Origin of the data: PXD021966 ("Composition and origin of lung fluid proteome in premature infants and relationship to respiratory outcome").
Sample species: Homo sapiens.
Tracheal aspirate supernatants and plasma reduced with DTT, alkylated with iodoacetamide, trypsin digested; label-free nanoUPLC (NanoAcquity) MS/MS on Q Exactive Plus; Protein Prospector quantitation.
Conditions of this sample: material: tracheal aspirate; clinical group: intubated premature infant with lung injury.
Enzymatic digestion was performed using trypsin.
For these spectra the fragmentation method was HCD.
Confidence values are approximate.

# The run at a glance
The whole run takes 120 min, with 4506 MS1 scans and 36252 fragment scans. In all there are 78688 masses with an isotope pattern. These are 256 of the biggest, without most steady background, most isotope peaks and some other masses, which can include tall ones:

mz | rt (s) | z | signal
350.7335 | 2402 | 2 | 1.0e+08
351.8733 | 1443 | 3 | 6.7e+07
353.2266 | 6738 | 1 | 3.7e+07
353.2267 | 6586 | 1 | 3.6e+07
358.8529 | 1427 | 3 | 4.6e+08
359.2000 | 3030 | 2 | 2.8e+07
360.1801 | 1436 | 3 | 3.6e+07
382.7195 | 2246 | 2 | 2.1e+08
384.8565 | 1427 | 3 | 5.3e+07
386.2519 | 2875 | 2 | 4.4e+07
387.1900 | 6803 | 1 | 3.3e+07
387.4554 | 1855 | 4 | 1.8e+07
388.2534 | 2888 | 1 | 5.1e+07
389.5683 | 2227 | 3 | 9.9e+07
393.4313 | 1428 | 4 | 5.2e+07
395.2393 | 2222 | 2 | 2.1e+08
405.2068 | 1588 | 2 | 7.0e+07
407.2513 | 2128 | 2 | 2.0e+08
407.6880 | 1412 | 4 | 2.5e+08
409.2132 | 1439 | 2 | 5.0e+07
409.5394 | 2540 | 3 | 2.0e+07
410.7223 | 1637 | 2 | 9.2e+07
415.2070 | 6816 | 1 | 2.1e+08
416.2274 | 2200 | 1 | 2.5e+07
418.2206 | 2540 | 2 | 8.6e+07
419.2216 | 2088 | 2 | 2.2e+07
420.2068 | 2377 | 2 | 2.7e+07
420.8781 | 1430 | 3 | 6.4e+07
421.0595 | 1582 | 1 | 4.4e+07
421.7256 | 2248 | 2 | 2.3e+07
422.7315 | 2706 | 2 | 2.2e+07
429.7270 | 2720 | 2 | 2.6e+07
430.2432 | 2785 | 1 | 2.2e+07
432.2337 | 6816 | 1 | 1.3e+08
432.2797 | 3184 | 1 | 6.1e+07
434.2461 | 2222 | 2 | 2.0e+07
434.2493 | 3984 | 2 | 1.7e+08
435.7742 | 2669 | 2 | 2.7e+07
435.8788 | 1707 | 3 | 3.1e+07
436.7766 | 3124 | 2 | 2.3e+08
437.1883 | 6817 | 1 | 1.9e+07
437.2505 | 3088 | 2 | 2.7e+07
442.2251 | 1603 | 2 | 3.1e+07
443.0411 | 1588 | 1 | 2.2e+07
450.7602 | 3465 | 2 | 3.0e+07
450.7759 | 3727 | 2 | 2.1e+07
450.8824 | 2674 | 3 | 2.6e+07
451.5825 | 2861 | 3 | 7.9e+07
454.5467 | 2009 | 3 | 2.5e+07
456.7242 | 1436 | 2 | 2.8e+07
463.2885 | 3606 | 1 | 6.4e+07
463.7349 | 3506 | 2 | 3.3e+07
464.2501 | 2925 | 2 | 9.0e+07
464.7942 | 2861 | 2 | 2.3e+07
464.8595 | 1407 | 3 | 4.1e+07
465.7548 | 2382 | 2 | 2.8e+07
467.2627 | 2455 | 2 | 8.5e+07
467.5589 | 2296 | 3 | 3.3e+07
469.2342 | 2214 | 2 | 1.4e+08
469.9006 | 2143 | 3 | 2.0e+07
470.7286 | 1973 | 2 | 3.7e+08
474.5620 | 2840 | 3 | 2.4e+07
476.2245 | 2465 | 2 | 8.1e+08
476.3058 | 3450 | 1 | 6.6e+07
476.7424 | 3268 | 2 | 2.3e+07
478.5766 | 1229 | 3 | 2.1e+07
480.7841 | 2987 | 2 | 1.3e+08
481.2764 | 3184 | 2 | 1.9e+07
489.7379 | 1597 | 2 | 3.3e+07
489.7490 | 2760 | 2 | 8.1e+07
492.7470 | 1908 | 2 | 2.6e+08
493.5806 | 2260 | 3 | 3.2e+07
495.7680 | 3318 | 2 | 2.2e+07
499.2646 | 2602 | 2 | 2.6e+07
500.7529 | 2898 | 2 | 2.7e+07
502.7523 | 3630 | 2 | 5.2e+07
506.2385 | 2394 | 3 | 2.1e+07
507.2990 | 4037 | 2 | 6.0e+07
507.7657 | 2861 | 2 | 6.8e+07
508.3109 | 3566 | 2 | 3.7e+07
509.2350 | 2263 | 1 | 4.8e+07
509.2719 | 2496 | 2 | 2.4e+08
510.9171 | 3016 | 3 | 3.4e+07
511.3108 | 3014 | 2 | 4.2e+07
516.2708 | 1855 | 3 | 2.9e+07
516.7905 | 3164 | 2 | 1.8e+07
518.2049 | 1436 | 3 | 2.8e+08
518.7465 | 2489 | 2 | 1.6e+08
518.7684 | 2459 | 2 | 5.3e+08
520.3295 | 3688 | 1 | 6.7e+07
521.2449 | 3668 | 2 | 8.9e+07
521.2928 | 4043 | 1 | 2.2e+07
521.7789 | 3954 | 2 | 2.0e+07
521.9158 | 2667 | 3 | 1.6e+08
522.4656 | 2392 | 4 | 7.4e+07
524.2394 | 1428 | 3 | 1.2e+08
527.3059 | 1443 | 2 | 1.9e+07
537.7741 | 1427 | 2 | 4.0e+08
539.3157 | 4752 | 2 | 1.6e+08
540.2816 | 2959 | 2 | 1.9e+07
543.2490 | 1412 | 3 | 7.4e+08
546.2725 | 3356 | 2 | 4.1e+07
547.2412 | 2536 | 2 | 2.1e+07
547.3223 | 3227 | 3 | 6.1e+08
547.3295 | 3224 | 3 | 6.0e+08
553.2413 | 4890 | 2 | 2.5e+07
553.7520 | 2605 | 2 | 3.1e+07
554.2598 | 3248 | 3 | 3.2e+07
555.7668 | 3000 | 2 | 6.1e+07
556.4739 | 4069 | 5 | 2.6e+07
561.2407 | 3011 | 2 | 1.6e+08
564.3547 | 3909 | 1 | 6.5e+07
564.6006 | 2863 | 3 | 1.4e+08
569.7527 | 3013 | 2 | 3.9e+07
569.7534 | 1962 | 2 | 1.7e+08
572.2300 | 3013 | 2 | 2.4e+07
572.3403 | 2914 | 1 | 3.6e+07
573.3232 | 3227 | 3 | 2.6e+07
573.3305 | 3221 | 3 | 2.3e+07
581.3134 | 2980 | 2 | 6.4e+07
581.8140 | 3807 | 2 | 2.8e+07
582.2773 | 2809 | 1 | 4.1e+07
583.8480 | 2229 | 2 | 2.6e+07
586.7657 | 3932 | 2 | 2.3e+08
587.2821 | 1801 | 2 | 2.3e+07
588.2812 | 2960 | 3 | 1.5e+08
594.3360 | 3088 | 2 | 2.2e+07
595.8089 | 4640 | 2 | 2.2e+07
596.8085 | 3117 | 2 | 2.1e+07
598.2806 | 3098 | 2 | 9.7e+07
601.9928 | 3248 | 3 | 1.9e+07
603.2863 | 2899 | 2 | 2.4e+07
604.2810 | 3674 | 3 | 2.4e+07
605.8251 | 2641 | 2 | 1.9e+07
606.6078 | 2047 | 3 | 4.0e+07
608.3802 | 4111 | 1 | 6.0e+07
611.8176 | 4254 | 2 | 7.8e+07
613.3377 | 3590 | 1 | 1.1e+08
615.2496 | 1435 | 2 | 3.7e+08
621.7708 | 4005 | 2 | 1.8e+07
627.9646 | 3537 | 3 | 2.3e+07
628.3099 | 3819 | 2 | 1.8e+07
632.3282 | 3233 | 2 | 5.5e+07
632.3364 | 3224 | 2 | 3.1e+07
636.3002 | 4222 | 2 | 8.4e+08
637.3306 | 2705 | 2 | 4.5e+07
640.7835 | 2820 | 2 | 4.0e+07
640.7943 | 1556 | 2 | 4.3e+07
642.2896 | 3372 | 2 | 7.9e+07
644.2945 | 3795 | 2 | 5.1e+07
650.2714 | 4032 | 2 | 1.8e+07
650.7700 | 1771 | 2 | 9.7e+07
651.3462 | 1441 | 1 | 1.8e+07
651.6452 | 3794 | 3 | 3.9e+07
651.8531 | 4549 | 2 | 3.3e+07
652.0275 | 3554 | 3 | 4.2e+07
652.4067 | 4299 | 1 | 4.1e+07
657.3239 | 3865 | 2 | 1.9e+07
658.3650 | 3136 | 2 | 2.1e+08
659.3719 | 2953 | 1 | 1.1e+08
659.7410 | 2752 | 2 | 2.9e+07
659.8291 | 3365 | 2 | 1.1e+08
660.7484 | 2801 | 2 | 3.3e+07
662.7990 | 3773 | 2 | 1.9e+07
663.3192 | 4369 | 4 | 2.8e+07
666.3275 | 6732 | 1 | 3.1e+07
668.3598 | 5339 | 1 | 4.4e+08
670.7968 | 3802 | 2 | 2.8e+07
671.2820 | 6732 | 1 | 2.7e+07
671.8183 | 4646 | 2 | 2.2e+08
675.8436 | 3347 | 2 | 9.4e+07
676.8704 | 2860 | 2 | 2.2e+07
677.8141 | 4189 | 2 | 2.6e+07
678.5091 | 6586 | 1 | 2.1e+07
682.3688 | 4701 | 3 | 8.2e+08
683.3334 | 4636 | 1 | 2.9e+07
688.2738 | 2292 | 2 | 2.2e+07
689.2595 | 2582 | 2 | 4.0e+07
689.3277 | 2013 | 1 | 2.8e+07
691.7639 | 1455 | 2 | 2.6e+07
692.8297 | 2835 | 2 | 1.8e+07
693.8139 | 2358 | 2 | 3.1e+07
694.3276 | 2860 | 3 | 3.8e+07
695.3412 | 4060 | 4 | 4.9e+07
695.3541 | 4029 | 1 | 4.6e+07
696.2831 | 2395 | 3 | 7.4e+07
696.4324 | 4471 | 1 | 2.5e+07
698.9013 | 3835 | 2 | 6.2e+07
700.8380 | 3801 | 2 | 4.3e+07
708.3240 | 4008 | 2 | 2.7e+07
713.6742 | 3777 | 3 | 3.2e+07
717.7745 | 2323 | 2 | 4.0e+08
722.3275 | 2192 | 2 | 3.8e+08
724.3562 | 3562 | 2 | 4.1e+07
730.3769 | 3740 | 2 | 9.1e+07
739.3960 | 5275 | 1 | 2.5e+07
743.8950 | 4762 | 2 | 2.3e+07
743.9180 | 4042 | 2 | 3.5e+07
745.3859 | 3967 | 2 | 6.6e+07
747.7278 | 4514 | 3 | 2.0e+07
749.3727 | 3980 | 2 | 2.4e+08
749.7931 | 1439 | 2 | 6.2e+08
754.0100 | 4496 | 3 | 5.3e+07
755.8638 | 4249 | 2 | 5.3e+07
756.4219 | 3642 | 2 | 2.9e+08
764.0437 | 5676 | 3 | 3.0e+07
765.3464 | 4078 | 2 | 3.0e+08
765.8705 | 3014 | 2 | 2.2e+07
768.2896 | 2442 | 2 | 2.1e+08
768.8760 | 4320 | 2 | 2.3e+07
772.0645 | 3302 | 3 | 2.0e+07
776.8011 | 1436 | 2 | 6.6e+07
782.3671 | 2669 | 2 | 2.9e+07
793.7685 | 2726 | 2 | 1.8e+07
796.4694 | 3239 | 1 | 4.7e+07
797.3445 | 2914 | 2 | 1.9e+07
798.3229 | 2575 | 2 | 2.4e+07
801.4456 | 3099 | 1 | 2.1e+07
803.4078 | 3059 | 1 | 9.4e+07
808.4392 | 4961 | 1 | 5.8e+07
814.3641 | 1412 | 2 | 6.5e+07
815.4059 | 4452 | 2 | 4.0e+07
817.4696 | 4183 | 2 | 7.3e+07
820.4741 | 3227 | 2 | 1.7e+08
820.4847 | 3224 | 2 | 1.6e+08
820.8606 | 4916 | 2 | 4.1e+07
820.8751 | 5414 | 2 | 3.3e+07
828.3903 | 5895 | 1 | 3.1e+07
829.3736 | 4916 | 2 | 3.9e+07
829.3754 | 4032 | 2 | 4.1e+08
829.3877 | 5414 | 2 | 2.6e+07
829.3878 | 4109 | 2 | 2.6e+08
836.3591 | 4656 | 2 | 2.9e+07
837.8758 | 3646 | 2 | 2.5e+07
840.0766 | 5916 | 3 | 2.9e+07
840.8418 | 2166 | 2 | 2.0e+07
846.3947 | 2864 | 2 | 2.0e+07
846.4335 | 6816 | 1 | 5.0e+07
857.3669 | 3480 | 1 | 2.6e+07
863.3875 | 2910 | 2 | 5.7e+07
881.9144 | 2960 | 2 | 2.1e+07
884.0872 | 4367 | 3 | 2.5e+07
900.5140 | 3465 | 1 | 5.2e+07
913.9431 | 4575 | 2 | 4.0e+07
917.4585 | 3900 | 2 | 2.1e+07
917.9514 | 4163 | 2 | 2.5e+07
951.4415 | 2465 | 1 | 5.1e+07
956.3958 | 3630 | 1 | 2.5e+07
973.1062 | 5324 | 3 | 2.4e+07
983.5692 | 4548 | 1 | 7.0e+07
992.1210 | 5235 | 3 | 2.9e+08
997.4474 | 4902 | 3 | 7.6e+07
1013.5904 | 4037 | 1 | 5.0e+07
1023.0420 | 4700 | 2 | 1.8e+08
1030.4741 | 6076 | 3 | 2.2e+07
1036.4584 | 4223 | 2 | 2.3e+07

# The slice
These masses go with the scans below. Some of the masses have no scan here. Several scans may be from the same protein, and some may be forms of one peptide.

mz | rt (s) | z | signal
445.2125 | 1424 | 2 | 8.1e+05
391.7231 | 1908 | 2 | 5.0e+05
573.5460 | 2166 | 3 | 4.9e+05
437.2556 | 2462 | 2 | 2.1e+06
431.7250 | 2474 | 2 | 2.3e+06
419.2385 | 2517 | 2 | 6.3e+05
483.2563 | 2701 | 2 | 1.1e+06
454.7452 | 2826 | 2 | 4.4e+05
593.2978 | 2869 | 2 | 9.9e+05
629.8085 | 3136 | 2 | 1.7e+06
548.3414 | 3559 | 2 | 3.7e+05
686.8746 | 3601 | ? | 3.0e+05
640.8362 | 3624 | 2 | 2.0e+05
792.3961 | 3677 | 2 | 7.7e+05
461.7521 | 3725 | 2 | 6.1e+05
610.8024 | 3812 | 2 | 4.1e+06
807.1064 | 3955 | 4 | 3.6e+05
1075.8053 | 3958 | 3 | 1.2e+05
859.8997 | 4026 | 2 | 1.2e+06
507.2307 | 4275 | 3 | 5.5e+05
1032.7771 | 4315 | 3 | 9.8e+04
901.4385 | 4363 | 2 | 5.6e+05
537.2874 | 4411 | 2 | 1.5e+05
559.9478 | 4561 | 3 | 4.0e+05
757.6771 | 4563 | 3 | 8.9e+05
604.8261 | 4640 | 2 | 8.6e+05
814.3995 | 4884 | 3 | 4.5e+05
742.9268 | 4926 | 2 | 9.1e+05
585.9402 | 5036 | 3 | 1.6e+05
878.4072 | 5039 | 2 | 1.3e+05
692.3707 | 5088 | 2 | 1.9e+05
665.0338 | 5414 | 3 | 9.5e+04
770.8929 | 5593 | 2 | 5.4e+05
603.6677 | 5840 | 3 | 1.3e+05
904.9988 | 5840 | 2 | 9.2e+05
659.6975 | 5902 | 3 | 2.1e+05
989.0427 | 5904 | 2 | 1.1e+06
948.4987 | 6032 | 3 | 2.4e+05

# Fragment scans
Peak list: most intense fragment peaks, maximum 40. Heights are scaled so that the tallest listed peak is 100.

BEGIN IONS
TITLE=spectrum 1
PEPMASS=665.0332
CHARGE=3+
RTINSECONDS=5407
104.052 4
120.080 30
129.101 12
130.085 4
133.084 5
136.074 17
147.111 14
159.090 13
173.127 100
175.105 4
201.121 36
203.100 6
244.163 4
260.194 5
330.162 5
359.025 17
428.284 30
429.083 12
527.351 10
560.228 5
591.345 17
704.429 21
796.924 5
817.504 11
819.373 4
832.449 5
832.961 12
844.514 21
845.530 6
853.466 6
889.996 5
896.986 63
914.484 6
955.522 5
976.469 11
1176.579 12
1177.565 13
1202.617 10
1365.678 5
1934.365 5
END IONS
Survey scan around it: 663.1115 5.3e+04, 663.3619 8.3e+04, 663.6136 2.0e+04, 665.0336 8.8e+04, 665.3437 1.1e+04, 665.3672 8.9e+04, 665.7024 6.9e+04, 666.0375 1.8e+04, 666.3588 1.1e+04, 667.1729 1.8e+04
Leading candidate: SLSIDRLEFDLLYPAIK
How sure: secure
Interpreted peaks: y1 at 147.11; y2 at 260.19; y4 at 428.28; y5 at 591.35; y6 at 704.43; y7 at 817.50; y13^2 at 796.92; y14^2 at 853.47; y15^2 at 896.99; b2 at 201.12; b8 at 914.48; b10 at 1176.58; y1-H2O at 129.10; y1-NH3 at 130.09; a2 at 173.13; imm. F at 120.08; imm. Y at 136.07

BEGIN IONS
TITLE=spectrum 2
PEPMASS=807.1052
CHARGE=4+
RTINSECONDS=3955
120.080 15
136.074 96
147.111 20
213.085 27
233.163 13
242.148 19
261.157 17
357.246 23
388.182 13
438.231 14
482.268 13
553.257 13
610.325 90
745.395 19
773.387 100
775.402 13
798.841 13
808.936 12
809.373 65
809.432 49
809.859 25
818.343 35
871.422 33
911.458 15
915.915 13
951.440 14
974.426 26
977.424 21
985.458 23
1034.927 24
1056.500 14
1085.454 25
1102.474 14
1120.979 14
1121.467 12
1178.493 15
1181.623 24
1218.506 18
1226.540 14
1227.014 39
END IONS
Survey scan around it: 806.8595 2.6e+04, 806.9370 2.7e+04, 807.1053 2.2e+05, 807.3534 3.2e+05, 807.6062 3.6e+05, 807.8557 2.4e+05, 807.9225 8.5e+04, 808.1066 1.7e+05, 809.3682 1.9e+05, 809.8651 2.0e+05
Leading candidate: RPDIQYPDATDEDITSHMESEELN(+0.98)GAYK
How sure: probable
Interpreted peaks: y1 at 147.11; y4 at 438.23; y5 at 553.26; y14^2 at 798.84; y17^2 at 977.42; y18^2 at 1034.93; y19^2 at 1085.45; y20^2 at 1120.98; y21^2 at 1178.49; y22^2 at 1227.01; y22^3 at 818.34; b4 at 482.27; b5 at 610.33; b6 at 773.39; b8 at 985.46; b9 at 1056.50; y22-NH3^2 at 1218.51; a6 at 745.40; internal PD at 213.09; internal IQ at 242.15; imm. Y at 136.07

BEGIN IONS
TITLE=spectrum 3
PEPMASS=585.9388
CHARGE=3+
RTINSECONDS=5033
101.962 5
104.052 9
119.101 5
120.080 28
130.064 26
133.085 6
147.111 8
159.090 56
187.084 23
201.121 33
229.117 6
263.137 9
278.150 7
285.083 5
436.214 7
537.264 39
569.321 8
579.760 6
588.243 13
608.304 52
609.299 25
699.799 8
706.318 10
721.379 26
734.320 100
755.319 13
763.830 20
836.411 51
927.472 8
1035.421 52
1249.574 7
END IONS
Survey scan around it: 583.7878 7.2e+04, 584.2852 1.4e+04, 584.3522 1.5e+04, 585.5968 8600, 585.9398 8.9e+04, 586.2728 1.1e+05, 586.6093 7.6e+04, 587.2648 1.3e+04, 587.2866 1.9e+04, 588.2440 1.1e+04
Leading candidate: DREWFWDLATGTMK
How sure: secure
Interpreted peaks: y1 at 147.11; y2 at 278.15; y4 at 436.21; y5 at 537.26; y6 at 608.30; y7 at 721.38; y8 at 836.41; b5 at 734.32; b7 at 1035.42; a5 at 706.32; internal DL-CO at 201.12; internal DL at 229.12; imm. M at 104.05; imm. F at 120.08; imm. W at 159.09

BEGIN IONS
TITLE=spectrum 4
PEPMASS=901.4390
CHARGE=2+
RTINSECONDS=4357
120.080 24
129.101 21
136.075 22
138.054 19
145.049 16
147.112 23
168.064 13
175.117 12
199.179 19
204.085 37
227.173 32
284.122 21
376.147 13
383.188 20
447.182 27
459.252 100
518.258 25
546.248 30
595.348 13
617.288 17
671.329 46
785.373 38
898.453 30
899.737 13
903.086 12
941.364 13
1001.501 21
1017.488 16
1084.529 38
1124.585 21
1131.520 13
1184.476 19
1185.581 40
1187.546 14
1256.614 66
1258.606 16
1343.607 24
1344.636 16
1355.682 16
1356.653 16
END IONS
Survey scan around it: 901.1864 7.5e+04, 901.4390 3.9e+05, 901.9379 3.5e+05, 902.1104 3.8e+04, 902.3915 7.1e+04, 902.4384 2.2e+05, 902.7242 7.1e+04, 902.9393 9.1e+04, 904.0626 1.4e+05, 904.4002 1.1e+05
Leading candidate: YPDAVATWLNPDPSQK
How sure: secure
Interpreted peaks: y1 at 147.11; y4 at 459.25; y6 at 671.33; y7 at 785.37; y8 at 898.45; y9 at 1084.53; y10 at 1185.58; y11 at 1256.61; y12 at 1355.68; b3 at 376.15; b4 at 447.18; b5 at 546.25; b6 at 617.29; b9 at 1017.49; b12 at 1343.61; y1-H2O at 129.10; a5 at 518.26; internal PDA at 284.12; internal PDAV at 383.19; imm. Y at 136.08

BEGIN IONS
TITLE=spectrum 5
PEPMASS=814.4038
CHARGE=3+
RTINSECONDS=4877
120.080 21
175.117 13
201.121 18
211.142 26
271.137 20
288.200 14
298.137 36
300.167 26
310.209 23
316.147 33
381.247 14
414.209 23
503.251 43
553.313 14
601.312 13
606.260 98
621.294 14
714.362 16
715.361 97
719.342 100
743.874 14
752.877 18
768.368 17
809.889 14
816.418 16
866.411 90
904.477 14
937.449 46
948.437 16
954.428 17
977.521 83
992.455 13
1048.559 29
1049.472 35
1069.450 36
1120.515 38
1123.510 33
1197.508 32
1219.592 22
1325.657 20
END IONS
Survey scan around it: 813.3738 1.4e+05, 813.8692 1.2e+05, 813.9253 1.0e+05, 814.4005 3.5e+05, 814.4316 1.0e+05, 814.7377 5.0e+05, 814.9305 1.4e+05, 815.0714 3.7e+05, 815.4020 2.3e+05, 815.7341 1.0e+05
Leading candidate: EVGTPHGIILDSVDAAFICPGSSR
How sure: probable
Interpreted peaks: y1 at 175.12; y5 at 503.25; y6 at 606.26; y7 at 719.34; y8 at 866.41; y9 at 937.45; y11 at 1123.51; b6 at 621.29; b9 at 904.48; b15^2 at 752.88; b12-H2O^2 at 601.31; b15-H2O^2 at 743.87; a2 at 201.12; internal LDS-H2O at 298.14; internal LDS at 316.15; imm. F at 120.08

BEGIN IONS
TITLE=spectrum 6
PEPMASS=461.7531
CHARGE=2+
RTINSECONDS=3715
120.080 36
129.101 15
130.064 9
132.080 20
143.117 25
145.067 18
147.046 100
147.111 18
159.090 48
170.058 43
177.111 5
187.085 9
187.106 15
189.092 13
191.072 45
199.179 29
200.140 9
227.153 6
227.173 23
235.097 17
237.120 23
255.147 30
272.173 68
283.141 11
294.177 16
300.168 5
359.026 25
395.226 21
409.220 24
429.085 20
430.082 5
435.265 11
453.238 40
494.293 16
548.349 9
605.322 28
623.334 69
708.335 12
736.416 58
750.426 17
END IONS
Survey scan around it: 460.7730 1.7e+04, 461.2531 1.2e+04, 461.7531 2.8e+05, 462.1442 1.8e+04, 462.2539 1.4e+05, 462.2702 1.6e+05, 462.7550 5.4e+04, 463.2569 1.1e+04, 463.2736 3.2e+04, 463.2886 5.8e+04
Leading candidate: WIEVTFK
How sure: secure
Interpreted peaks: y1 at 147.11; y2 at 294.18; y3 at 395.23; y4 at 494.29; y5 at 623.33; y6 at 736.42; b2 at 300.17; y1-H2O at 129.10; y5-H2O at 605.32; a2 at 272.17; p-NH3^2 at 453.24; imm. F at 120.08; imm. W at 159.09

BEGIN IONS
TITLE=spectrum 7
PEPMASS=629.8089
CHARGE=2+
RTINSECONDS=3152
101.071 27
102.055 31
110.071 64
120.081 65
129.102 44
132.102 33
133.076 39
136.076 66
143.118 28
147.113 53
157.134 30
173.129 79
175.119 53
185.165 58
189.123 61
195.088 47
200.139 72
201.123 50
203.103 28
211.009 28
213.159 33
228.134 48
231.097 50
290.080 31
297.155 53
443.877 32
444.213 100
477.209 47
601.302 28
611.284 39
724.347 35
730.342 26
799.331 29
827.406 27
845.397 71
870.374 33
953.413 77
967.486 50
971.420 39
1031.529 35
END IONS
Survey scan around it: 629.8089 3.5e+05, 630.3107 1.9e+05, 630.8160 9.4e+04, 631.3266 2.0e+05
Leading candidate: HVGTEGSMATVGL
How sure: probable
Interpreted peaks: y1 at 132.10; y2 at 189.12; b8 at 799.33; b9 at 870.37; b10 at 971.42; b10-H2O at 953.41; b10-H2O^2 at 477.21; imm. E at 102.06; imm. H at 110.07

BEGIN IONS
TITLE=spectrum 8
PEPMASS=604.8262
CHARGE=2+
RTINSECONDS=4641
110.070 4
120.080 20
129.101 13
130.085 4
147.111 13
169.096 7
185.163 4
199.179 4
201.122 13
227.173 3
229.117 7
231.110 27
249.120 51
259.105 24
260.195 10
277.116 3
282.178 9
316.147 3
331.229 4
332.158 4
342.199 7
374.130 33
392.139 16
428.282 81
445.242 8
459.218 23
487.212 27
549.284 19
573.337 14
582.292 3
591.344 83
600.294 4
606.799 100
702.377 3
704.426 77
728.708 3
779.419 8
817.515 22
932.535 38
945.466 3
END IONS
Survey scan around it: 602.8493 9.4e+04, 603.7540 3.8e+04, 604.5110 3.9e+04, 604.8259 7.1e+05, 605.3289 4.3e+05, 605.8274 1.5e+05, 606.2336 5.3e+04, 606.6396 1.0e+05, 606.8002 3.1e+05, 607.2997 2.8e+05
Compared with scan 1, the neutral mass is about 784.44 Da lighter. Recurring here: scan 1's y1, y2, y4, y5, y6 and y7. Moved by the same mass: that scan's b10 to 392.14 (b3 here).
Leading candidate: EFDLLYPAIK
How sure: secure
Interpreted peaks: y1 at 147.11; y2 at 260.20; y3 at 331.23; y4 at 428.28; y5 at 591.34; y6 at 704.43; y7 at 817.52; y8 at 932.54; b2 at 277.12; b3 at 392.14; y1-H2O at 129.10; y1-NH3 at 130.09; b2-H2O at 259.11; b3-H2O at 374.13; b4-H2O at 487.21; b5-H2O at 600.29; a2 at 249.12; internal PA at 169.10; internal LL-CO at 199.18; internal DL-CO at 201.12; internal LL at 227.17; internal DL at 229.12; internal PAI at 282.18; internal YPA at 332.16; internal DLL at 342.20; internal LYPA at 445.24; imm. F at 120.08

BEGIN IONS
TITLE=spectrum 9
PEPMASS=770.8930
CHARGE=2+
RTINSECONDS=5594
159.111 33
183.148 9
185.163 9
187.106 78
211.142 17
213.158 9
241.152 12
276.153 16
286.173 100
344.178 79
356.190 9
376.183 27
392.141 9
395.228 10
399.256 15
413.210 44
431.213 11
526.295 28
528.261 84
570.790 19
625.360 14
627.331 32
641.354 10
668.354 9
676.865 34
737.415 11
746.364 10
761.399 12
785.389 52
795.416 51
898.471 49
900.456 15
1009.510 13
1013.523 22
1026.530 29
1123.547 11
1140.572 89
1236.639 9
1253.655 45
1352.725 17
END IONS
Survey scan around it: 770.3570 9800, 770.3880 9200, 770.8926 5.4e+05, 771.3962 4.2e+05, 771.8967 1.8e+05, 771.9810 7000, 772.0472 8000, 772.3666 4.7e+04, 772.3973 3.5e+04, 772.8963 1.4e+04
Leading candidate: LLQDEFPGIPSPLD
How sure: probable
Interpreted peaks: y3 at 344.18; y4 at 431.21; y5 at 528.26; y6 at 641.35; y8 at 795.42; b6 at 746.36; b9 at 1013.52; internal DEF at 392.14; internal IPSP at 395.23

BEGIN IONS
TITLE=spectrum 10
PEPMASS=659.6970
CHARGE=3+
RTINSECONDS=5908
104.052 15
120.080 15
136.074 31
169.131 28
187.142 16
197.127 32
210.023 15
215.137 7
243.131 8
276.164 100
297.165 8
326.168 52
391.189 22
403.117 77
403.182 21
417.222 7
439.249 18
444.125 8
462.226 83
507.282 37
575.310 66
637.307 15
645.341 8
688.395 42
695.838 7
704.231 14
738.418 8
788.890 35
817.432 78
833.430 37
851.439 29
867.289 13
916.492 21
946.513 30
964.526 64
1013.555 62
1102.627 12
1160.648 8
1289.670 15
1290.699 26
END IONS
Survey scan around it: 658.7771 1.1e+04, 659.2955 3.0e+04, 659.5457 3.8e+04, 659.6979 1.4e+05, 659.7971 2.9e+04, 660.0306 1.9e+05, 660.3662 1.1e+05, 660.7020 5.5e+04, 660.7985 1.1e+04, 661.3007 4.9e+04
Leading candidate: APEPLELTLPVELLADTR
How sure: secure
Interpreted peaks: y2 at 276.16; y3 at 391.19; y4 at 462.23; y5 at 575.31; y6 at 688.40; y7 at 817.43; y8 at 916.49; y9 at 1013.56; y9^2 at 507.28; b6 at 637.31; b8 at 851.44; b9 at 964.53; b11 at 1160.65; b12 at 1289.67; b8-H2O at 833.43; b9-H2O at 946.51; internal PV-CO at 169.13; internal LT-CO at 187.14; internal PV at 197.13; internal LT at 215.14; internal LE at 243.13; internal PVE at 326.17; internal LPVE at 439.25

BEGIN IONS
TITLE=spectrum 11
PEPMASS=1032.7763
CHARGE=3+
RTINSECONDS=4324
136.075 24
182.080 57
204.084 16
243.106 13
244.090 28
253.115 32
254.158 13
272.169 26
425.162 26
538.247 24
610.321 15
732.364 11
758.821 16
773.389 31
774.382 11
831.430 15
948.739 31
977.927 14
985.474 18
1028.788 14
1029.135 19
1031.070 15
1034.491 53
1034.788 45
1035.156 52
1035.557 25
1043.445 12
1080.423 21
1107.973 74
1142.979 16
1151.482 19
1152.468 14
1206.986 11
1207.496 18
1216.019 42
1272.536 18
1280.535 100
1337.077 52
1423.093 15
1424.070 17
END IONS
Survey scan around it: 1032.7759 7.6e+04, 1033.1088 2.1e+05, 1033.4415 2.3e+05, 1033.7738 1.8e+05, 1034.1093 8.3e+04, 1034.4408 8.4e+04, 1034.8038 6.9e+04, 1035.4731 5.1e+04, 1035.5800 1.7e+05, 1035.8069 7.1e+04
Compared with scan 2, this peptide measures about 129.08 Da lighter. Shared peaks include scan 2's b5, b6 and b8.
Leading candidate: RPDIQYPDATDEDITSHMESEELNGAY
How sure: secure
Interpreted peaks: y1 at 182.08; y2 at 253.12; b2 at 254.16; b5 at 610.32; b6 at 773.39; b8 at 985.47; b13^2 at 758.82; b17^2 at 977.93; b18^2 at 1043.45; b19^2 at 1107.97; b20^2 at 1151.48; b21^2 at 1216.02; b22^2 at 1280.54; b23^2 at 1337.08; b20-NH3^2 at 1142.98; b21-H2O^2 at 1206.99; b21-NH3^2 at 1207.50; internal NGA at 243.11; imm. Y at 136.08

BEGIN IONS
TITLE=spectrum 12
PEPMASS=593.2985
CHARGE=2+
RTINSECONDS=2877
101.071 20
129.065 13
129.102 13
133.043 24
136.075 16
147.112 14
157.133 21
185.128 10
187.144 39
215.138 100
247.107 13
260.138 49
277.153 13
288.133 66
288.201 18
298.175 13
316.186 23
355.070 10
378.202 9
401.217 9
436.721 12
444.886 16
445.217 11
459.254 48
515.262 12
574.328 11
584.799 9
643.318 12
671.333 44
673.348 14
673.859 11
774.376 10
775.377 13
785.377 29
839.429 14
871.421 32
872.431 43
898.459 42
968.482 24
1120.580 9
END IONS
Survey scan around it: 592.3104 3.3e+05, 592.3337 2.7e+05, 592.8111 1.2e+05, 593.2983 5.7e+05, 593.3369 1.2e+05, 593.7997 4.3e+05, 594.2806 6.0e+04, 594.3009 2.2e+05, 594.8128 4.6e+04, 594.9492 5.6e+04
Against scan 4, this peptide measures about 616.28 Da lighter. Shared peaks include scan 4's y1, y4, y6, y7 and y8. Moved by the same mass: that scan's b9 to 401.22 (b3 here).
Leading candidate: TWLNPDPSQK
How sure: secure
Interpreted peaks: y1 at 147.11; y4 at 459.25; y6 at 671.33; y7 at 785.38; y8 at 898.46; b2 at 288.13; b3 at 401.22; b4 at 515.26; y1-H2O at 129.10; a2 at 260.14; imm. Q at 101.07

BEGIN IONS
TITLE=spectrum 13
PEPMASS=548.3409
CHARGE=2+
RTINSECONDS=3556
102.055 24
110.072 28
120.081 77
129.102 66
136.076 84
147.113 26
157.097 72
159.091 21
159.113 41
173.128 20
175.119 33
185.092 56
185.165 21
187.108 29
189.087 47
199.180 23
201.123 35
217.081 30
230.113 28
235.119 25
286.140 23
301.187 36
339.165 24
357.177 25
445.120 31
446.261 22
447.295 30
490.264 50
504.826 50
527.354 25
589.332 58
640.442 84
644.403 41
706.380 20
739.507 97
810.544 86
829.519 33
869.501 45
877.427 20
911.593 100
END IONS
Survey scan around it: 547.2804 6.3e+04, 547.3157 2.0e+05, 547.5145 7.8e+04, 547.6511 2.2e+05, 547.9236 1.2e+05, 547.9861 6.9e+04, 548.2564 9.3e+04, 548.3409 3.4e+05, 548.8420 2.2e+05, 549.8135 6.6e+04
Leading candidate: SPTAVLILGPK
How sure: secure
Interpreted peaks: y1 at 147.11; y3 at 301.19; y5 at 527.35; y6 at 640.44; y7 at 739.51; y8 at 810.54; y9 at 911.59; y10^2 at 504.83; b2 at 185.09; b3 at 286.14; b4 at 357.18; y1-H2O at 129.10; y9-H2O^2 at 447.30; b4-H2O at 339.17; a2 at 157.10

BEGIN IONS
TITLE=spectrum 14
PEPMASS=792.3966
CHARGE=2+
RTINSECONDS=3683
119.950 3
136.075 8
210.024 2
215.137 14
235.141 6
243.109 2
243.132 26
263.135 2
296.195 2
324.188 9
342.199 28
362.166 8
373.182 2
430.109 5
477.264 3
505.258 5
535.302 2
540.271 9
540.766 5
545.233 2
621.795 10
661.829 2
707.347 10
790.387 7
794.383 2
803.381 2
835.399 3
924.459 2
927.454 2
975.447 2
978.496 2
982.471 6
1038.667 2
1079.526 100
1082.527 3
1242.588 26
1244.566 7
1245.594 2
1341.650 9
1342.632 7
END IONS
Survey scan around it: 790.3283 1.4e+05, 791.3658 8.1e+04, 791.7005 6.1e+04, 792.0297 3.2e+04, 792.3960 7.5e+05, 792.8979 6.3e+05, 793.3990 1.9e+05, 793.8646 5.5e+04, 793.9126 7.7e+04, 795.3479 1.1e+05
Leading candidate: EIVYPFQGDSTVTK
How sure: secure
Interpreted peaks: y5 at 535.30; y7 at 707.35; y8 at 835.40; y9 at 982.47; y10 at 1079.53; y10^2 at 540.27; y11 at 1242.59; y11^2 at 621.80; y12 at 1341.65; b2 at 243.13; b3 at 342.20; b4 at 505.26; b3-H2O at 324.19; a2 at 215.14; a4 at 477.26; internal VY-CO at 235.14; internal VY at 263.14; internal PFQ at 373.18; internal PFQGD at 545.23; imm. Y at 136.08

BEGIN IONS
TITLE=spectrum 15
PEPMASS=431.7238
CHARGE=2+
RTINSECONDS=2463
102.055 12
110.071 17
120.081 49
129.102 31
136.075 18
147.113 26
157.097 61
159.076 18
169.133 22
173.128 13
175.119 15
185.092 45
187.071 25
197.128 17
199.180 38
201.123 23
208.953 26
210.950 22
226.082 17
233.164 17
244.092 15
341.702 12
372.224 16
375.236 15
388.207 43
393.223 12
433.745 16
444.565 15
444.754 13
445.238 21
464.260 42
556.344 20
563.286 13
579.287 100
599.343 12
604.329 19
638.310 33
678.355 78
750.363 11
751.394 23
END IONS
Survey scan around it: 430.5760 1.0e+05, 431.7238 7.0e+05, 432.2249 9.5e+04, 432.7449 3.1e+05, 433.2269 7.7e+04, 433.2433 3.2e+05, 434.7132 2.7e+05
Leading candidate: SPVDAAFR
How sure: secure
Interpreted peaks: y1 at 175.12; y3 at 393.22; y4 at 464.26; y5 at 579.29; y6 at 678.36; y7^2 at 388.21; b2 at 185.09; a2 at 157.10; internal DA-CO at 159.08; internal PV-CO at 169.13; internal DA at 187.07; internal PV at 197.13; imm. F at 120.08

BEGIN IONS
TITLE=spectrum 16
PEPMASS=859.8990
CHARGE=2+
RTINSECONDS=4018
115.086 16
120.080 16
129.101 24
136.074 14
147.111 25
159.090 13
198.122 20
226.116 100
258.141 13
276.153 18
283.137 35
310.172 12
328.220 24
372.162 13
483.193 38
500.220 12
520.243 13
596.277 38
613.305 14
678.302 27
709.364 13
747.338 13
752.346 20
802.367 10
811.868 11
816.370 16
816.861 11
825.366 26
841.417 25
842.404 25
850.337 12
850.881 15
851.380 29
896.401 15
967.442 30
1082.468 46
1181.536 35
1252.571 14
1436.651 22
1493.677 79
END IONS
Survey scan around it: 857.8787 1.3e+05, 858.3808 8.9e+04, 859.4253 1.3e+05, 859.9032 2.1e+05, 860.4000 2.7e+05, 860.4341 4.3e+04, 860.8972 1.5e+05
Leading candidate: PQGPSAVDAAFSWEEK
How sure: secure
Interpreted peaks: y1 at 147.11; y2 at 276.15; y5 at 678.30; y6 at 825.37; y7 at 896.40; y8 at 967.44; y9 at 1082.47; y10 at 1181.54; y11 at 1252.57; y13 at 1436.65; y14 at 1493.68; y14^2 at 747.34; b2 at 226.12; b3 at 283.14; b8 at 752.35; y1-H2O at 129.10; y2-H2O at 258.14; y15-H2O^2 at 802.37; b6-H2O at 520.24; a2 at 198.12; p-NH3^2 at 851.38; imm. F at 120.08; imm. W at 159.09

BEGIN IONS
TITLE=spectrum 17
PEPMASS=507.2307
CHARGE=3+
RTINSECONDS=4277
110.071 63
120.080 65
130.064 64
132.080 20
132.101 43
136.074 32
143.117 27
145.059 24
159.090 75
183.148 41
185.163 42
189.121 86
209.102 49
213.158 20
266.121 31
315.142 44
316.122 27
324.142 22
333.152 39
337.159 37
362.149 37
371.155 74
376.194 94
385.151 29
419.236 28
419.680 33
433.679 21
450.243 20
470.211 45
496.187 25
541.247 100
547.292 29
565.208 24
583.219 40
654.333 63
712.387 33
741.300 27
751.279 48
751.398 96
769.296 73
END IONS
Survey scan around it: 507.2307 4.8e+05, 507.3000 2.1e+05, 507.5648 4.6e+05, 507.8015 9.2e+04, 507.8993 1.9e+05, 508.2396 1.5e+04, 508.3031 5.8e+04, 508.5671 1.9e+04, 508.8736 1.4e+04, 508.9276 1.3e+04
Leading candidate: DGWHSWPIAHQW
How sure: secure
Interpreted peaks: y2 at 333.15; y3 at 470.21; y4 at 541.25; y5 at 654.33; y6^2 at 376.19; b4 at 496.19; b5 at 583.22; b6 at 769.30; b6^2 at 385.15; b7^2 at 433.68; y2-H2O at 315.14; y2-NH3 at 316.12; b5-H2O at 565.21; b6-H2O at 751.28; a2 at 145.06; a6 at 741.30; internal AH at 209.10; internal HQ at 266.12; internal WH at 324.14; internal AHQ at 337.16; internal PIAH at 419.24; internal IAHQ at 450.24; internal PIAHQ at 547.29; imm. H at 110.07; imm. W at 159.09

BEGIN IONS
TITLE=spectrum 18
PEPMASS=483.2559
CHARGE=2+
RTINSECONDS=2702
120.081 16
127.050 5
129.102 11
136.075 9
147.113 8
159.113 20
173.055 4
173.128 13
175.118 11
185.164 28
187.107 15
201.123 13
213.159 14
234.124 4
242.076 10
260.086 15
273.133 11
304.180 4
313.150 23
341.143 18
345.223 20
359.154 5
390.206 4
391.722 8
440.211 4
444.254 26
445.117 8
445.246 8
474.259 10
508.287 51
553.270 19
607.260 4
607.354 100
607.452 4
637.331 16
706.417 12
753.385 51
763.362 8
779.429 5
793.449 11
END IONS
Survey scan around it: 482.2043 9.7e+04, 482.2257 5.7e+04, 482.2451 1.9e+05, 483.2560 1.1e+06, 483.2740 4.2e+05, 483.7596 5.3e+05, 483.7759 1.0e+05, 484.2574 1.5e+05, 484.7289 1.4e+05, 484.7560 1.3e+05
Leading candidate: GDSVVYGLR
How sure: secure
Interpreted peaks: y1 at 175.12; y3 at 345.22; y4 at 508.29; y5 at 607.35; y5^2 at 304.18; y6 at 706.42; y7 at 793.45; b2 at 173.06; b3 at 260.09; b4 at 359.15; b3-H2O at 242.08; b4-H2O at 341.14; b5-H2O at 440.21; internal SV-CO at 159.11; internal SV at 187.11; imm. Y at 136.08

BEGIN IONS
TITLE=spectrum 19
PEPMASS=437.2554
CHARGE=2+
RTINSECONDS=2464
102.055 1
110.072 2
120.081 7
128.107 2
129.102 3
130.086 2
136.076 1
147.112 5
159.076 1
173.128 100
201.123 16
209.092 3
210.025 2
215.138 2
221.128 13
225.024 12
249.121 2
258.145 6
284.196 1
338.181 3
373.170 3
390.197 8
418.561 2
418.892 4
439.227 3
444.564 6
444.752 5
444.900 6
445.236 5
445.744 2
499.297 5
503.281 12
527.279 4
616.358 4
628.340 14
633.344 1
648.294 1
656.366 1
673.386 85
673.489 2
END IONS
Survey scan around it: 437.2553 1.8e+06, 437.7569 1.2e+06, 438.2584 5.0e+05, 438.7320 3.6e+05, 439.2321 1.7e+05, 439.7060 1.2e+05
Leading candidate: SIGLINEK
How sure: secure
Interpreted peaks: y1 at 147.11; y3 at 390.20; y4 at 503.28; y6 at 673.39; b2 at 201.12; b3 at 258.15; y1-H2O at 129.10; y1-NH3 at 130.09; y3-NH3 at 373.17; y6-NH3 at 656.37; a2 at 173.13; internal IGL at 284.20; imm. E at 102.06

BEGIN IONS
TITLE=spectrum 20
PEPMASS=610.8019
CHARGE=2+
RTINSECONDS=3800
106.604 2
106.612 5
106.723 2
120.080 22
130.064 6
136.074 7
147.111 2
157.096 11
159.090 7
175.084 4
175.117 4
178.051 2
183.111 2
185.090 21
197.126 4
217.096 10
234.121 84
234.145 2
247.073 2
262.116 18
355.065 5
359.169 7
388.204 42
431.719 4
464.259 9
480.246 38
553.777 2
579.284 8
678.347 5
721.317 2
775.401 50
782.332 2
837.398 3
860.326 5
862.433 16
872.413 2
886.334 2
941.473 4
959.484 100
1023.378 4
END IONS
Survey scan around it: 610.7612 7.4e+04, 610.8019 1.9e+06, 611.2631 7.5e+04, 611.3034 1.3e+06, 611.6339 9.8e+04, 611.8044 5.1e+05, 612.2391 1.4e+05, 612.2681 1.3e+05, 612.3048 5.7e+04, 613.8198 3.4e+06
Against scan 15, this peptide measures about 358.16 Da heavier. Shared peaks include that scan's y1, y4, y5, y6 and y7^2.
Leading candidate: NFPSPVDAAFR
How sure: secure
Interpreted peaks: y1 at 175.12; y4 at 464.26; y5 at 579.28; y6 at 678.35; y7 at 775.40; y7^2 at 388.20; y8 at 862.43; y8^2 at 431.72; y9 at 959.48; y9^2 at 480.25; y10^2 at 553.78; b2 at 262.12; b3 at 359.17; y9-H2O at 941.47; a2 at 234.12; internal PS-CO at 157.10; internal PS at 185.09; internal PV at 197.13; imm. F at 120.08

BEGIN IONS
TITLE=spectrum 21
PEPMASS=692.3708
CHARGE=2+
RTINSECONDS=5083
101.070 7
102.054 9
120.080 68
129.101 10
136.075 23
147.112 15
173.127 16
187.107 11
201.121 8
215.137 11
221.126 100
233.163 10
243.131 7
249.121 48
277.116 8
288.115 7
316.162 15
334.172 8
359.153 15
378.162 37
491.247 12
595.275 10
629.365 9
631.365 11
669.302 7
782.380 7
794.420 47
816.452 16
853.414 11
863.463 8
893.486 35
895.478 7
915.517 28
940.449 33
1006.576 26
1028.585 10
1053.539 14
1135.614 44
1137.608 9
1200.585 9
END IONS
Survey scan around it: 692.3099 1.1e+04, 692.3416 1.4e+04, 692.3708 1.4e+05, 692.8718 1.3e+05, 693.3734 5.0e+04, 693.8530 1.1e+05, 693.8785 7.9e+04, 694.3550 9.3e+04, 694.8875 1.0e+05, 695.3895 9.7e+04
Leading candidate: TFELVYEELLK
How sure: secure
Interpreted peaks: y1 at 147.11; y5 at 631.37; y6 at 794.42; y7 at 893.49; y8 at 1006.58; y9 at 1135.61; b2 at 249.12; b3 at 378.16; b4 at 491.25; y1-H2O at 129.10; a2 at 221.13; internal EL-CO at 215.14; internal EL at 243.13; internal FE at 277.12; imm. E at 102.05; imm. F at 120.08; imm. Y at 136.08

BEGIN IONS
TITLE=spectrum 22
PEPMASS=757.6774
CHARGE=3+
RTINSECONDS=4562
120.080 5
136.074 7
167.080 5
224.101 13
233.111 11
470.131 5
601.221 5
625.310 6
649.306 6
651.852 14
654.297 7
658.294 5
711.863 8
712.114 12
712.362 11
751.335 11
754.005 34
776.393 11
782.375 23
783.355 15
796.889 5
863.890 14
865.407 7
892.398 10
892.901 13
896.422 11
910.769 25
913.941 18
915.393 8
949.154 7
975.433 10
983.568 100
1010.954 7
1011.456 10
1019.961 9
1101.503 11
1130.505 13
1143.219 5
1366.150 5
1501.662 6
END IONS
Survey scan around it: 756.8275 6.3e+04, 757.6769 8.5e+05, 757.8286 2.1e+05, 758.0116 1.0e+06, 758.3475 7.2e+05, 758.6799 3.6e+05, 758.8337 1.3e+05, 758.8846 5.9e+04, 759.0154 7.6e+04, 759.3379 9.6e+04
Leading candidate: DGWHSWPIAHQWPQGPSAVD
How sure: probable
Interpreted peaks: y2 at 233.11; b11^2 at 658.29; b12 at 1501.66; b12^2 at 751.34; b14^2 at 863.89; b15^2 at 892.40; b18^2 at 1019.96; b17-H2O^2 at 975.43; b18-H2O^2 at 1010.95; b15^2 13C at 892.90; b18-H2O^2 13C at 1011.46

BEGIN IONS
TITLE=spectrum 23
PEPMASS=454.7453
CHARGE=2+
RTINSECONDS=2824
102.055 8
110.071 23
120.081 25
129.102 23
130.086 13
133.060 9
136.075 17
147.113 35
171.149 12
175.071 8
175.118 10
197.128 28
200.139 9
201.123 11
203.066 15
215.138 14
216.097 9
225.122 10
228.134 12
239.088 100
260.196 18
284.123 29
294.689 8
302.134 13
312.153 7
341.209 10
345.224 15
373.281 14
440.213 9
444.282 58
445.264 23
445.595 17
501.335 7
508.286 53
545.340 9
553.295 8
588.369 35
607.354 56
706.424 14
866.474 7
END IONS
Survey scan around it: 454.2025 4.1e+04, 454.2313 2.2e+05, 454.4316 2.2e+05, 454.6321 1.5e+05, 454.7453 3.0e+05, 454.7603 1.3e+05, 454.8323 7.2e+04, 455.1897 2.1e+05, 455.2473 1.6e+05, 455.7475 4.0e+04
Relative to scan 18, this peptide measures about 57.02 Da lighter. Shared peaks include scan 18's y1, y3, y4, y5 and y6. Shifted by that mass: scan 18's b3 to 203.07 (b2 here), b4 to 302.13 (b3 here).
Leading candidate: DSVVYGLR
How sure: secure
Interpreted peaks: y1 at 175.12; y3 at 345.22; y4 at 508.29; y5 at 607.35; y6 at 706.42; b2 at 203.07; b3 at 302.13; b3-H2O at 284.12; a2 at 175.07; imm. Y at 136.08

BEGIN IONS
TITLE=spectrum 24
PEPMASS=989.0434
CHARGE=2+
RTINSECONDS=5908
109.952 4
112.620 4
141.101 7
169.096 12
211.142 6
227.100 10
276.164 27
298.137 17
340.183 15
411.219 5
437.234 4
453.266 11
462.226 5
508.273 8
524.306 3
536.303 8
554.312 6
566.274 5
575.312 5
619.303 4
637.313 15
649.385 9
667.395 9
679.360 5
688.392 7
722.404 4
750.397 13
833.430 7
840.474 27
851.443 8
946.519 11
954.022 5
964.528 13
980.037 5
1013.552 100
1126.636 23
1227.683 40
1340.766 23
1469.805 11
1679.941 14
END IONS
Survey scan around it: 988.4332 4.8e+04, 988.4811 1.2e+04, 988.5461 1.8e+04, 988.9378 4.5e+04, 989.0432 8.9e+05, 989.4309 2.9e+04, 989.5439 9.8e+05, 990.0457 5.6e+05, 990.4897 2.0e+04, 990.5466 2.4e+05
The same neutral mass as scan 10, at another charge and at about the same time. Shared peaks include scan 10's b6, b8, b9, y2, y4, y5, y6 and y9.
Leading candidate: APEPLELTLPVELLADTR
How sure: secure
Interpreted peaks: y2 at 276.16; y4 at 462.23; y5 at 575.31; y6 at 688.39; y9 at 1013.55; y10 at 1126.64; y11 at 1227.68; y12 at 1340.77; y13 at 1469.81; y15 at 1679.94; y15^2 at 840.47; b2 at 169.10; b3 at 298.14; b5 at 508.27; b6 at 637.31; b7 at 750.40; b8 at 851.44; b9 at 964.53; b6-H2O at 619.30; b8-H2O at 833.43; b9-H2O at 946.52; a2 at 141.10; a7 at 722.40; p-H2O^2 at 980.04; internal PL at 211.14; internal PE at 227.10; internal EPL at 340.18; internal PEPL at 437.23; internal PLEL at 453.27; internal PLELT at 554.31; internal PEPLE at 566.27; internal PLELTL at 667.40; internal PEPLEL at 679.36

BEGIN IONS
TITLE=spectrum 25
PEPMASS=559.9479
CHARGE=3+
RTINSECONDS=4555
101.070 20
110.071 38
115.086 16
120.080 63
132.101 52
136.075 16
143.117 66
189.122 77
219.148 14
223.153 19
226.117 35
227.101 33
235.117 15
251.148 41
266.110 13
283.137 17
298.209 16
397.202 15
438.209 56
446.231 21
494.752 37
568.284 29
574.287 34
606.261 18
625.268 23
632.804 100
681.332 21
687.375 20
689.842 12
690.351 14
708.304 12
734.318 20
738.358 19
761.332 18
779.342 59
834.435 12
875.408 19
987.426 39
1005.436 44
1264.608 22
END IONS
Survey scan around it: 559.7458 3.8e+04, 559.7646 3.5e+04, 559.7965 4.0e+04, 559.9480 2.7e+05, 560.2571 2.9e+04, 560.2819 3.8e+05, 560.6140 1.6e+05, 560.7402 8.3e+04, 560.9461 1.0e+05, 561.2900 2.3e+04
Leading candidate: HLQMDIHIFEPQGI
How sure: secure
Interpreted peaks: y1 at 132.10; y2 at 189.12; b2 at 251.15; b5 at 625.27; b6 at 738.36; b7 at 875.41; b7^2 at 438.21; b8^2 at 494.75; b9^2 at 568.28; b10 at 1264.61; b10^2 at 632.80; b11^2 at 681.33; y4-NH3 at 397.20; a2 at 223.15; internal PQ at 226.12; internal EP at 227.10; internal PQG at 283.14; imm. Q at 101.07; imm. H at 110.07; imm. F at 120.08

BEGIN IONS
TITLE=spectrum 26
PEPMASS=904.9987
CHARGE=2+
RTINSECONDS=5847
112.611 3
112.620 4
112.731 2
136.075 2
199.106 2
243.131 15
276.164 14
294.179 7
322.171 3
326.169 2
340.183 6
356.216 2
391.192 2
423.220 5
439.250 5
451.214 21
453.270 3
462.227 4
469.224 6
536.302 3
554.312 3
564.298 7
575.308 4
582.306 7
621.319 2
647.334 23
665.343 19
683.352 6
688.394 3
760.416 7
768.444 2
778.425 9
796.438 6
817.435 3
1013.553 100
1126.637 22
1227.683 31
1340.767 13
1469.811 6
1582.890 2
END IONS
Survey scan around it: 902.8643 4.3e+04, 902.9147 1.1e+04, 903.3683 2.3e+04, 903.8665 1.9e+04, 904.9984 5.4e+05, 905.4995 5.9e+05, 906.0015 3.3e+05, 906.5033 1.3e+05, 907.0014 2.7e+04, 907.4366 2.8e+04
Relative to scan 10, this peptide measures about 168.09 Da lighter. Recurring here: scan 10's y2, y3, y4, y5, y6, y7 and y9. Shifted by that mass: scan 10's b6 to 469.22 (b4 here), b8 to 683.35 (b6 here), b9 to 796.44 (b7 here).
Leading candidate: EPLELTLPVELLADTR
How sure: secure
Interpreted peaks: y2 at 276.16; y3 at 391.19; y4 at 462.23; y5 at 575.31; y6 at 688.39; y7 at 817.44; y9 at 1013.55; y10 at 1126.64; y11 at 1227.68; y12 at 1340.77; y13 at 1469.81; y14 at 1582.89; b3 at 340.18; b4 at 469.22; b5 at 582.31; b6 at 683.35; b7 at 796.44; b3-H2O at 322.17; b4-H2O at 451.21; b5-H2O at 564.30; b6-H2O at 665.34; b7-H2O at 778.43; a2 at 199.11; a5 at 554.31; a7 at 768.44; internal LE at 243.13; internal PVE at 326.17; internal LEL at 356.22; internal LPVE at 439.25; internal PLEL at 453.27

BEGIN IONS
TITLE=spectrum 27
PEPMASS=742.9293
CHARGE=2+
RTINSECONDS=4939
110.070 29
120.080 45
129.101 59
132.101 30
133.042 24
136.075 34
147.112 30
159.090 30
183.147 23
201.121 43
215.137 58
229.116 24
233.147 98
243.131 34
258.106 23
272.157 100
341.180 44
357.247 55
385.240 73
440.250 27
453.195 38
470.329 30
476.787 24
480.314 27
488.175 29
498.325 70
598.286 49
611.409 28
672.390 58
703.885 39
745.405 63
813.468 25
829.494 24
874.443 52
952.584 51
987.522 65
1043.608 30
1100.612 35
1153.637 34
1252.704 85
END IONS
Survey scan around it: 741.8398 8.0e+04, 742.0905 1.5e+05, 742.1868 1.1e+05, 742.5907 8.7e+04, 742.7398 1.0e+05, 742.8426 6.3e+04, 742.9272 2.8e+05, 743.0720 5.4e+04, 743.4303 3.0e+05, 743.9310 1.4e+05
Leading candidate: TGLLLLSDPDKVTI
How sure: secure
Interpreted peaks: y1 at 132.10; y2 at 233.15; y6 at 672.39; y8 at 874.44; y9 at 987.52; y10 at 1100.61; b3 at 272.16; b4 at 385.24; b5 at 498.33; b6 at 611.41; b8 at 813.47; b11 at 1153.64; b12 at 1252.70; y2-H2O at 215.14; b5-H2O at 480.31; a4 at 357.25; a5 at 470.33; internal LS at 201.12; internal PDK at 341.18; internal PDKV at 440.25

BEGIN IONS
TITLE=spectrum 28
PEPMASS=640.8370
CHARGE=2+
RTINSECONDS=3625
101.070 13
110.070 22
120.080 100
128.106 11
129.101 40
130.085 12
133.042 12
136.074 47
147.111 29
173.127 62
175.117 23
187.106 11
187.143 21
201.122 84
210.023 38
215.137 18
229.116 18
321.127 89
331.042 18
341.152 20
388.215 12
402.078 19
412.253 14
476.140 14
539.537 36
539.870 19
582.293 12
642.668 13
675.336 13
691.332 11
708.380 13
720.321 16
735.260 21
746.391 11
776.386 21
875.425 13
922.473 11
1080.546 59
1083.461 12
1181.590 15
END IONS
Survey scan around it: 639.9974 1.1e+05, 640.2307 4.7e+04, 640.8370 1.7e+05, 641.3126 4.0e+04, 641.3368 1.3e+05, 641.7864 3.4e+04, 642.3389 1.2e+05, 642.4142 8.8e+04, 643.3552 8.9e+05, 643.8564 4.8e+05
Leading candidate: VTGTDVDIVFSK
How sure: probable
Interpreted peaks: y1 at 147.11; y6 at 708.38; y8 at 922.47; y10 at 1080.55; y11 at 1181.59; b2 at 201.12; y1-H2O at 129.10; y1-NH3 at 130.09; y11-H2O^2 at 582.29; a2 at 173.13; imm. F at 120.08

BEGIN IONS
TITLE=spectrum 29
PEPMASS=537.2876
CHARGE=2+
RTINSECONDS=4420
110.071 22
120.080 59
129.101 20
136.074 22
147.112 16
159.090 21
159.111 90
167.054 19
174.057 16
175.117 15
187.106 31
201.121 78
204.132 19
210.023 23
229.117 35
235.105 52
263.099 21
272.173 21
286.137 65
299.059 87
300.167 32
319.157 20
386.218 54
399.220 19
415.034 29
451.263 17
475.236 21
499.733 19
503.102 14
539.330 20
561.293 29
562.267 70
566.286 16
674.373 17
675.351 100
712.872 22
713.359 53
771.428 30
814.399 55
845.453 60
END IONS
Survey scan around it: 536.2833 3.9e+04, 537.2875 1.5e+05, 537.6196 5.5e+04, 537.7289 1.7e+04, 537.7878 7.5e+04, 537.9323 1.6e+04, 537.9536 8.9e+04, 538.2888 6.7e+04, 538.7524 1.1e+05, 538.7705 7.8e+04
Leading candidate: DLGLISGWGR
How sure: secure
Interpreted peaks: y1 at 175.12; y4 at 475.24; y5 at 562.27; y6 at 675.35; y8 at 845.45; b2 at 229.12; b3 at 286.14; b4 at 399.22; a2 at 201.12; imm. W at 159.09

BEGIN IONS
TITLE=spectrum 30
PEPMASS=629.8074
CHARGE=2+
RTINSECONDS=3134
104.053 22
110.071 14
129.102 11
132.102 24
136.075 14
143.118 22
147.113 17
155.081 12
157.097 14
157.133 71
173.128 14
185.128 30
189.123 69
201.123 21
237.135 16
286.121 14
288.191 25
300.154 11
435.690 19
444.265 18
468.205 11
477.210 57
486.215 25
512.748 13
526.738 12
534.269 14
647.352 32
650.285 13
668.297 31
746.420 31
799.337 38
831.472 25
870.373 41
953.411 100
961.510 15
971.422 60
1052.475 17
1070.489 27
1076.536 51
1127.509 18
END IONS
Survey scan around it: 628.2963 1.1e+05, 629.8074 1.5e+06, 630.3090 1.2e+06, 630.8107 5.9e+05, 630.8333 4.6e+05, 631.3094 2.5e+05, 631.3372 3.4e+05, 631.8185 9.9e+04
Same precursor as scan 7 and at about the same time. The peaks in common include that scan's b8, b9, b10, y1 and y2.
Leading candidate: HVGTEGSMATVGL
How sure: secure
Interpreted peaks: y1 at 132.10; y2 at 189.12; y3 at 288.19; b2 at 237.14; b7 at 668.30; b8 at 799.34; b9 at 870.37; b9^2 at 435.69; b10 at 971.42; b10^2 at 486.22; b11 at 1070.49; b12 at 1127.51; b7-H2O at 650.29; b10-H2O at 953.41; b10-H2O^2 at 477.21; b11-H2O at 1052.48; b11-H2O^2 at 526.74; internal VG-CO at 129.10; internal VG at 157.10; internal TV-CO at 173.13; internal TV at 201.12; imm. M at 104.05; imm. H at 110.07

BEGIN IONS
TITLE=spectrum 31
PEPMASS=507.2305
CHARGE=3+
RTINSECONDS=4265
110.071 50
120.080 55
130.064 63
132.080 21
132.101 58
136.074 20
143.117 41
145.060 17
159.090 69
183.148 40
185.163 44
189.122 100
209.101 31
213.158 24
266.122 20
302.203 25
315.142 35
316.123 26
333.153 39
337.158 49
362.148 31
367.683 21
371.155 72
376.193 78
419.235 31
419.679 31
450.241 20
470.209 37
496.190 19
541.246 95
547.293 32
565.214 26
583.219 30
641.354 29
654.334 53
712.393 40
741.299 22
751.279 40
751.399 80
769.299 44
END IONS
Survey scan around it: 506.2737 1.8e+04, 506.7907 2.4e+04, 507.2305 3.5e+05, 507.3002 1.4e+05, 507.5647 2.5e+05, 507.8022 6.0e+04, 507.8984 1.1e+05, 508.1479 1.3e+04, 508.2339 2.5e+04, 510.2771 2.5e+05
The same precursor as scan 17 and at about the same time. Recurring here: that scan's b4, b5, b6, y2, y3, y4, y5 and y6^2.
Leading candidate: DGWHSWPIAHQW
How sure: secure
Interpreted peaks: y2 at 333.15; y3 at 470.21; y4 at 541.25; y5 at 654.33; y6 at 751.40; y6^2 at 376.19; b4 at 496.19; b5 at 583.22; b6 at 769.30; y2-H2O at 315.14; y2-NH3 at 316.12; y6-NH3^2 at 367.68; b5-H2O at 565.21; b6-H2O at 751.28; a2 at 145.06; a6 at 741.30; internal AH at 209.10; internal HQ at 266.12; internal AHQ at 337.16; internal PIAH at 419.24; internal IAHQ at 450.24; internal PIAHQ at 547.29; imm. H at 110.07; imm. W at 159.09

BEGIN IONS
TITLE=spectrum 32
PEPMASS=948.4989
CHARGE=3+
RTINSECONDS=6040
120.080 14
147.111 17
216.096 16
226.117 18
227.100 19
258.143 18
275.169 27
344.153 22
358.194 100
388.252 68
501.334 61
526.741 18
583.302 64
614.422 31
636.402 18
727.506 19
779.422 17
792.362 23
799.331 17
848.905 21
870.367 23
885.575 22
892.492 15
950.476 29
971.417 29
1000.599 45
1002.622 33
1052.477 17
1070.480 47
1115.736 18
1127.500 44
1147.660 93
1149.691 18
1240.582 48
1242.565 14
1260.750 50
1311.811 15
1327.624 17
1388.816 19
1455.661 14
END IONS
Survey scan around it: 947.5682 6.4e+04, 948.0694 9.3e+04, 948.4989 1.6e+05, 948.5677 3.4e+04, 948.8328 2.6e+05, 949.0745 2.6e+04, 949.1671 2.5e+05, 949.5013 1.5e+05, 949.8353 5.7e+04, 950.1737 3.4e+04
Against scan 7, the neutral mass is about 1584.87 Da heavier. The peaks in common include that scan's b8, b9 and b10.
Leading candidate: HVGTEGSMATVGLSQQLFDSALLLLQK
How sure: secure
Interpreted peaks: y1 at 147.11; y2 at 275.17; y3 at 388.25; y4 at 501.33; y5 at 614.42; y6 at 727.51; y8 at 885.58; y9 at 1000.60; y10 at 1147.66; y11 at 1260.75; y12 at 1388.82; b8 at 799.33; b9 at 870.37; b10 at 971.42; b11 at 1070.48; b12 at 1127.50; b13 at 1240.58; b14 at 1327.62; b15 at 1455.66; b16^2 at 792.36; b17^2 at 848.91; y2-NH3 at 258.14; b11-H2O at 1052.48; b11-H2O^2 at 526.74; internal SQ at 216.10; internal SQQ at 344.15; imm. F at 120.08

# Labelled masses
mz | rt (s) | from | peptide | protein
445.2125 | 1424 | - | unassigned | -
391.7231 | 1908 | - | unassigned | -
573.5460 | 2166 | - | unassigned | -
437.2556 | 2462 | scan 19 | SIGLINEK | BPIFB1
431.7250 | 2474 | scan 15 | SPVDAAFR | HPX
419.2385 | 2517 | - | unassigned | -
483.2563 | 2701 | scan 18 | GDSVVYGLR | SPP1
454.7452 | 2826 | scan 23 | DSVVYGLR | SPP1
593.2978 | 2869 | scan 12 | TWLNPDPSQK | SPP1
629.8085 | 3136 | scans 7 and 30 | HVGTEGSMATVGL | BPIFB2
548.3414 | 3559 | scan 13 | SPTAVLILGPK | BPIFB1
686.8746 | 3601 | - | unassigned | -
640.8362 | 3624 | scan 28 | VTGTDVDIVFSK | TPPP3
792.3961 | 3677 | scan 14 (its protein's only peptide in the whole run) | EIVYPFQGDSTVTK | LYPD2 (rests on one peptide)
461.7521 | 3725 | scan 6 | WIEVTFK | ITIH4
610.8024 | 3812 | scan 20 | NFPSPVDAAFR | HPX
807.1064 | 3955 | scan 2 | RPDIQYPDATDEDITSHMESEELN(+0.98)GAYK | SPP1
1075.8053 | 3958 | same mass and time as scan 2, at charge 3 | RPDIQYPDATDEDITSHMESEELN(+0.98)GAYK | SPP1
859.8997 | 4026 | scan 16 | PQGPSAVDAAFSWEEK | HPX
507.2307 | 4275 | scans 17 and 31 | DGWHSWPIAHQW | HPX
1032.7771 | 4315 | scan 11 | RPDIQYPDATDEDITSHMESEELNGAY | SPP1
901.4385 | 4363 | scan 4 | YPDAVATWLNPDPSQK | SPP1
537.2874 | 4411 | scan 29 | DLGLISGWGR | C1S
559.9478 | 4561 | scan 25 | HLQMDIHIFEPQGI | ITIH4
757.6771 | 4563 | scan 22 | DGWHSWPIAHQWPQGPSAVD | HPX
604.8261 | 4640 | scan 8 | EFDLLYPAIK | BPIFB1
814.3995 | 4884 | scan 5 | EVGTPHGIILDSVDAAFICPGSSR | HPX
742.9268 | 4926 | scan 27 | TGLLLLSDPDKVTI | ITIH4
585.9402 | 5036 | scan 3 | DREWFWDLATGTMK | HPX
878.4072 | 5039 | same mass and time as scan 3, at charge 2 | DREWFWDLATGTMK | HPX
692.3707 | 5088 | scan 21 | TFELVYEELLK | ITIH4
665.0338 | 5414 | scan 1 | SLSIDRLEFDLLYPAIK | BPIFB1
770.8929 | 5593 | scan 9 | LLQDEFPGIPSPLD | HPX
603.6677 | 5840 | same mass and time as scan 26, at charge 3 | EPLELTLPVELLADTR | BPIFB2
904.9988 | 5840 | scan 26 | EPLELTLPVELLADTR | BPIFB2
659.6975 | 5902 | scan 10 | APEPLELTLPVELLADTR | BPIFB2
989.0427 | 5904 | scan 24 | APEPLELTLPVELLADTR | BPIFB2
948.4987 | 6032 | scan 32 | HVGTEGSMATVGLSQQLFDSALLLLQK | BPIFB2

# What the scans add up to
- Scans 1, 8, 13 and 19: 4 peptides of BPI fold-containing family B member 1 (BPIFB1, Q8TDL5). These scans cover residues 24-34, 224-240 and 320-327 of its 484 residues.
- Scans 2, 4, 11, 12, 18 and 23: 6 peptides of Osteopontin (SPP1, P10451). These scans cover residues 36-51, 160-168 and 176-203 of its 314 residues.
- Scans 3, 5, 9, 15, 16, 17, 20, 22 and 31: 8 peptides of Hemopexin (HPX, P02790). These scans cover residues 92-102, 131-144, 165-178, 290-317 and 348-371 of its 462 residues.
- Scans 6, 21, 25 and 27: 4 peptides of Inter-alpha-trypsin inhibitor heavy chain H4 (ITIH4, Q14624). These scans cover residues 141-151, 171-184, 782-788 and 832-845 of its 930 residues.
- Scans 7, 10, 24, 26, 30 and 32: 4 peptides of BPI fold-containing family B member 2 (BPIFB2, Q8N4F0). These scans cover residues 104-121 and 247-273 of its 458 residues.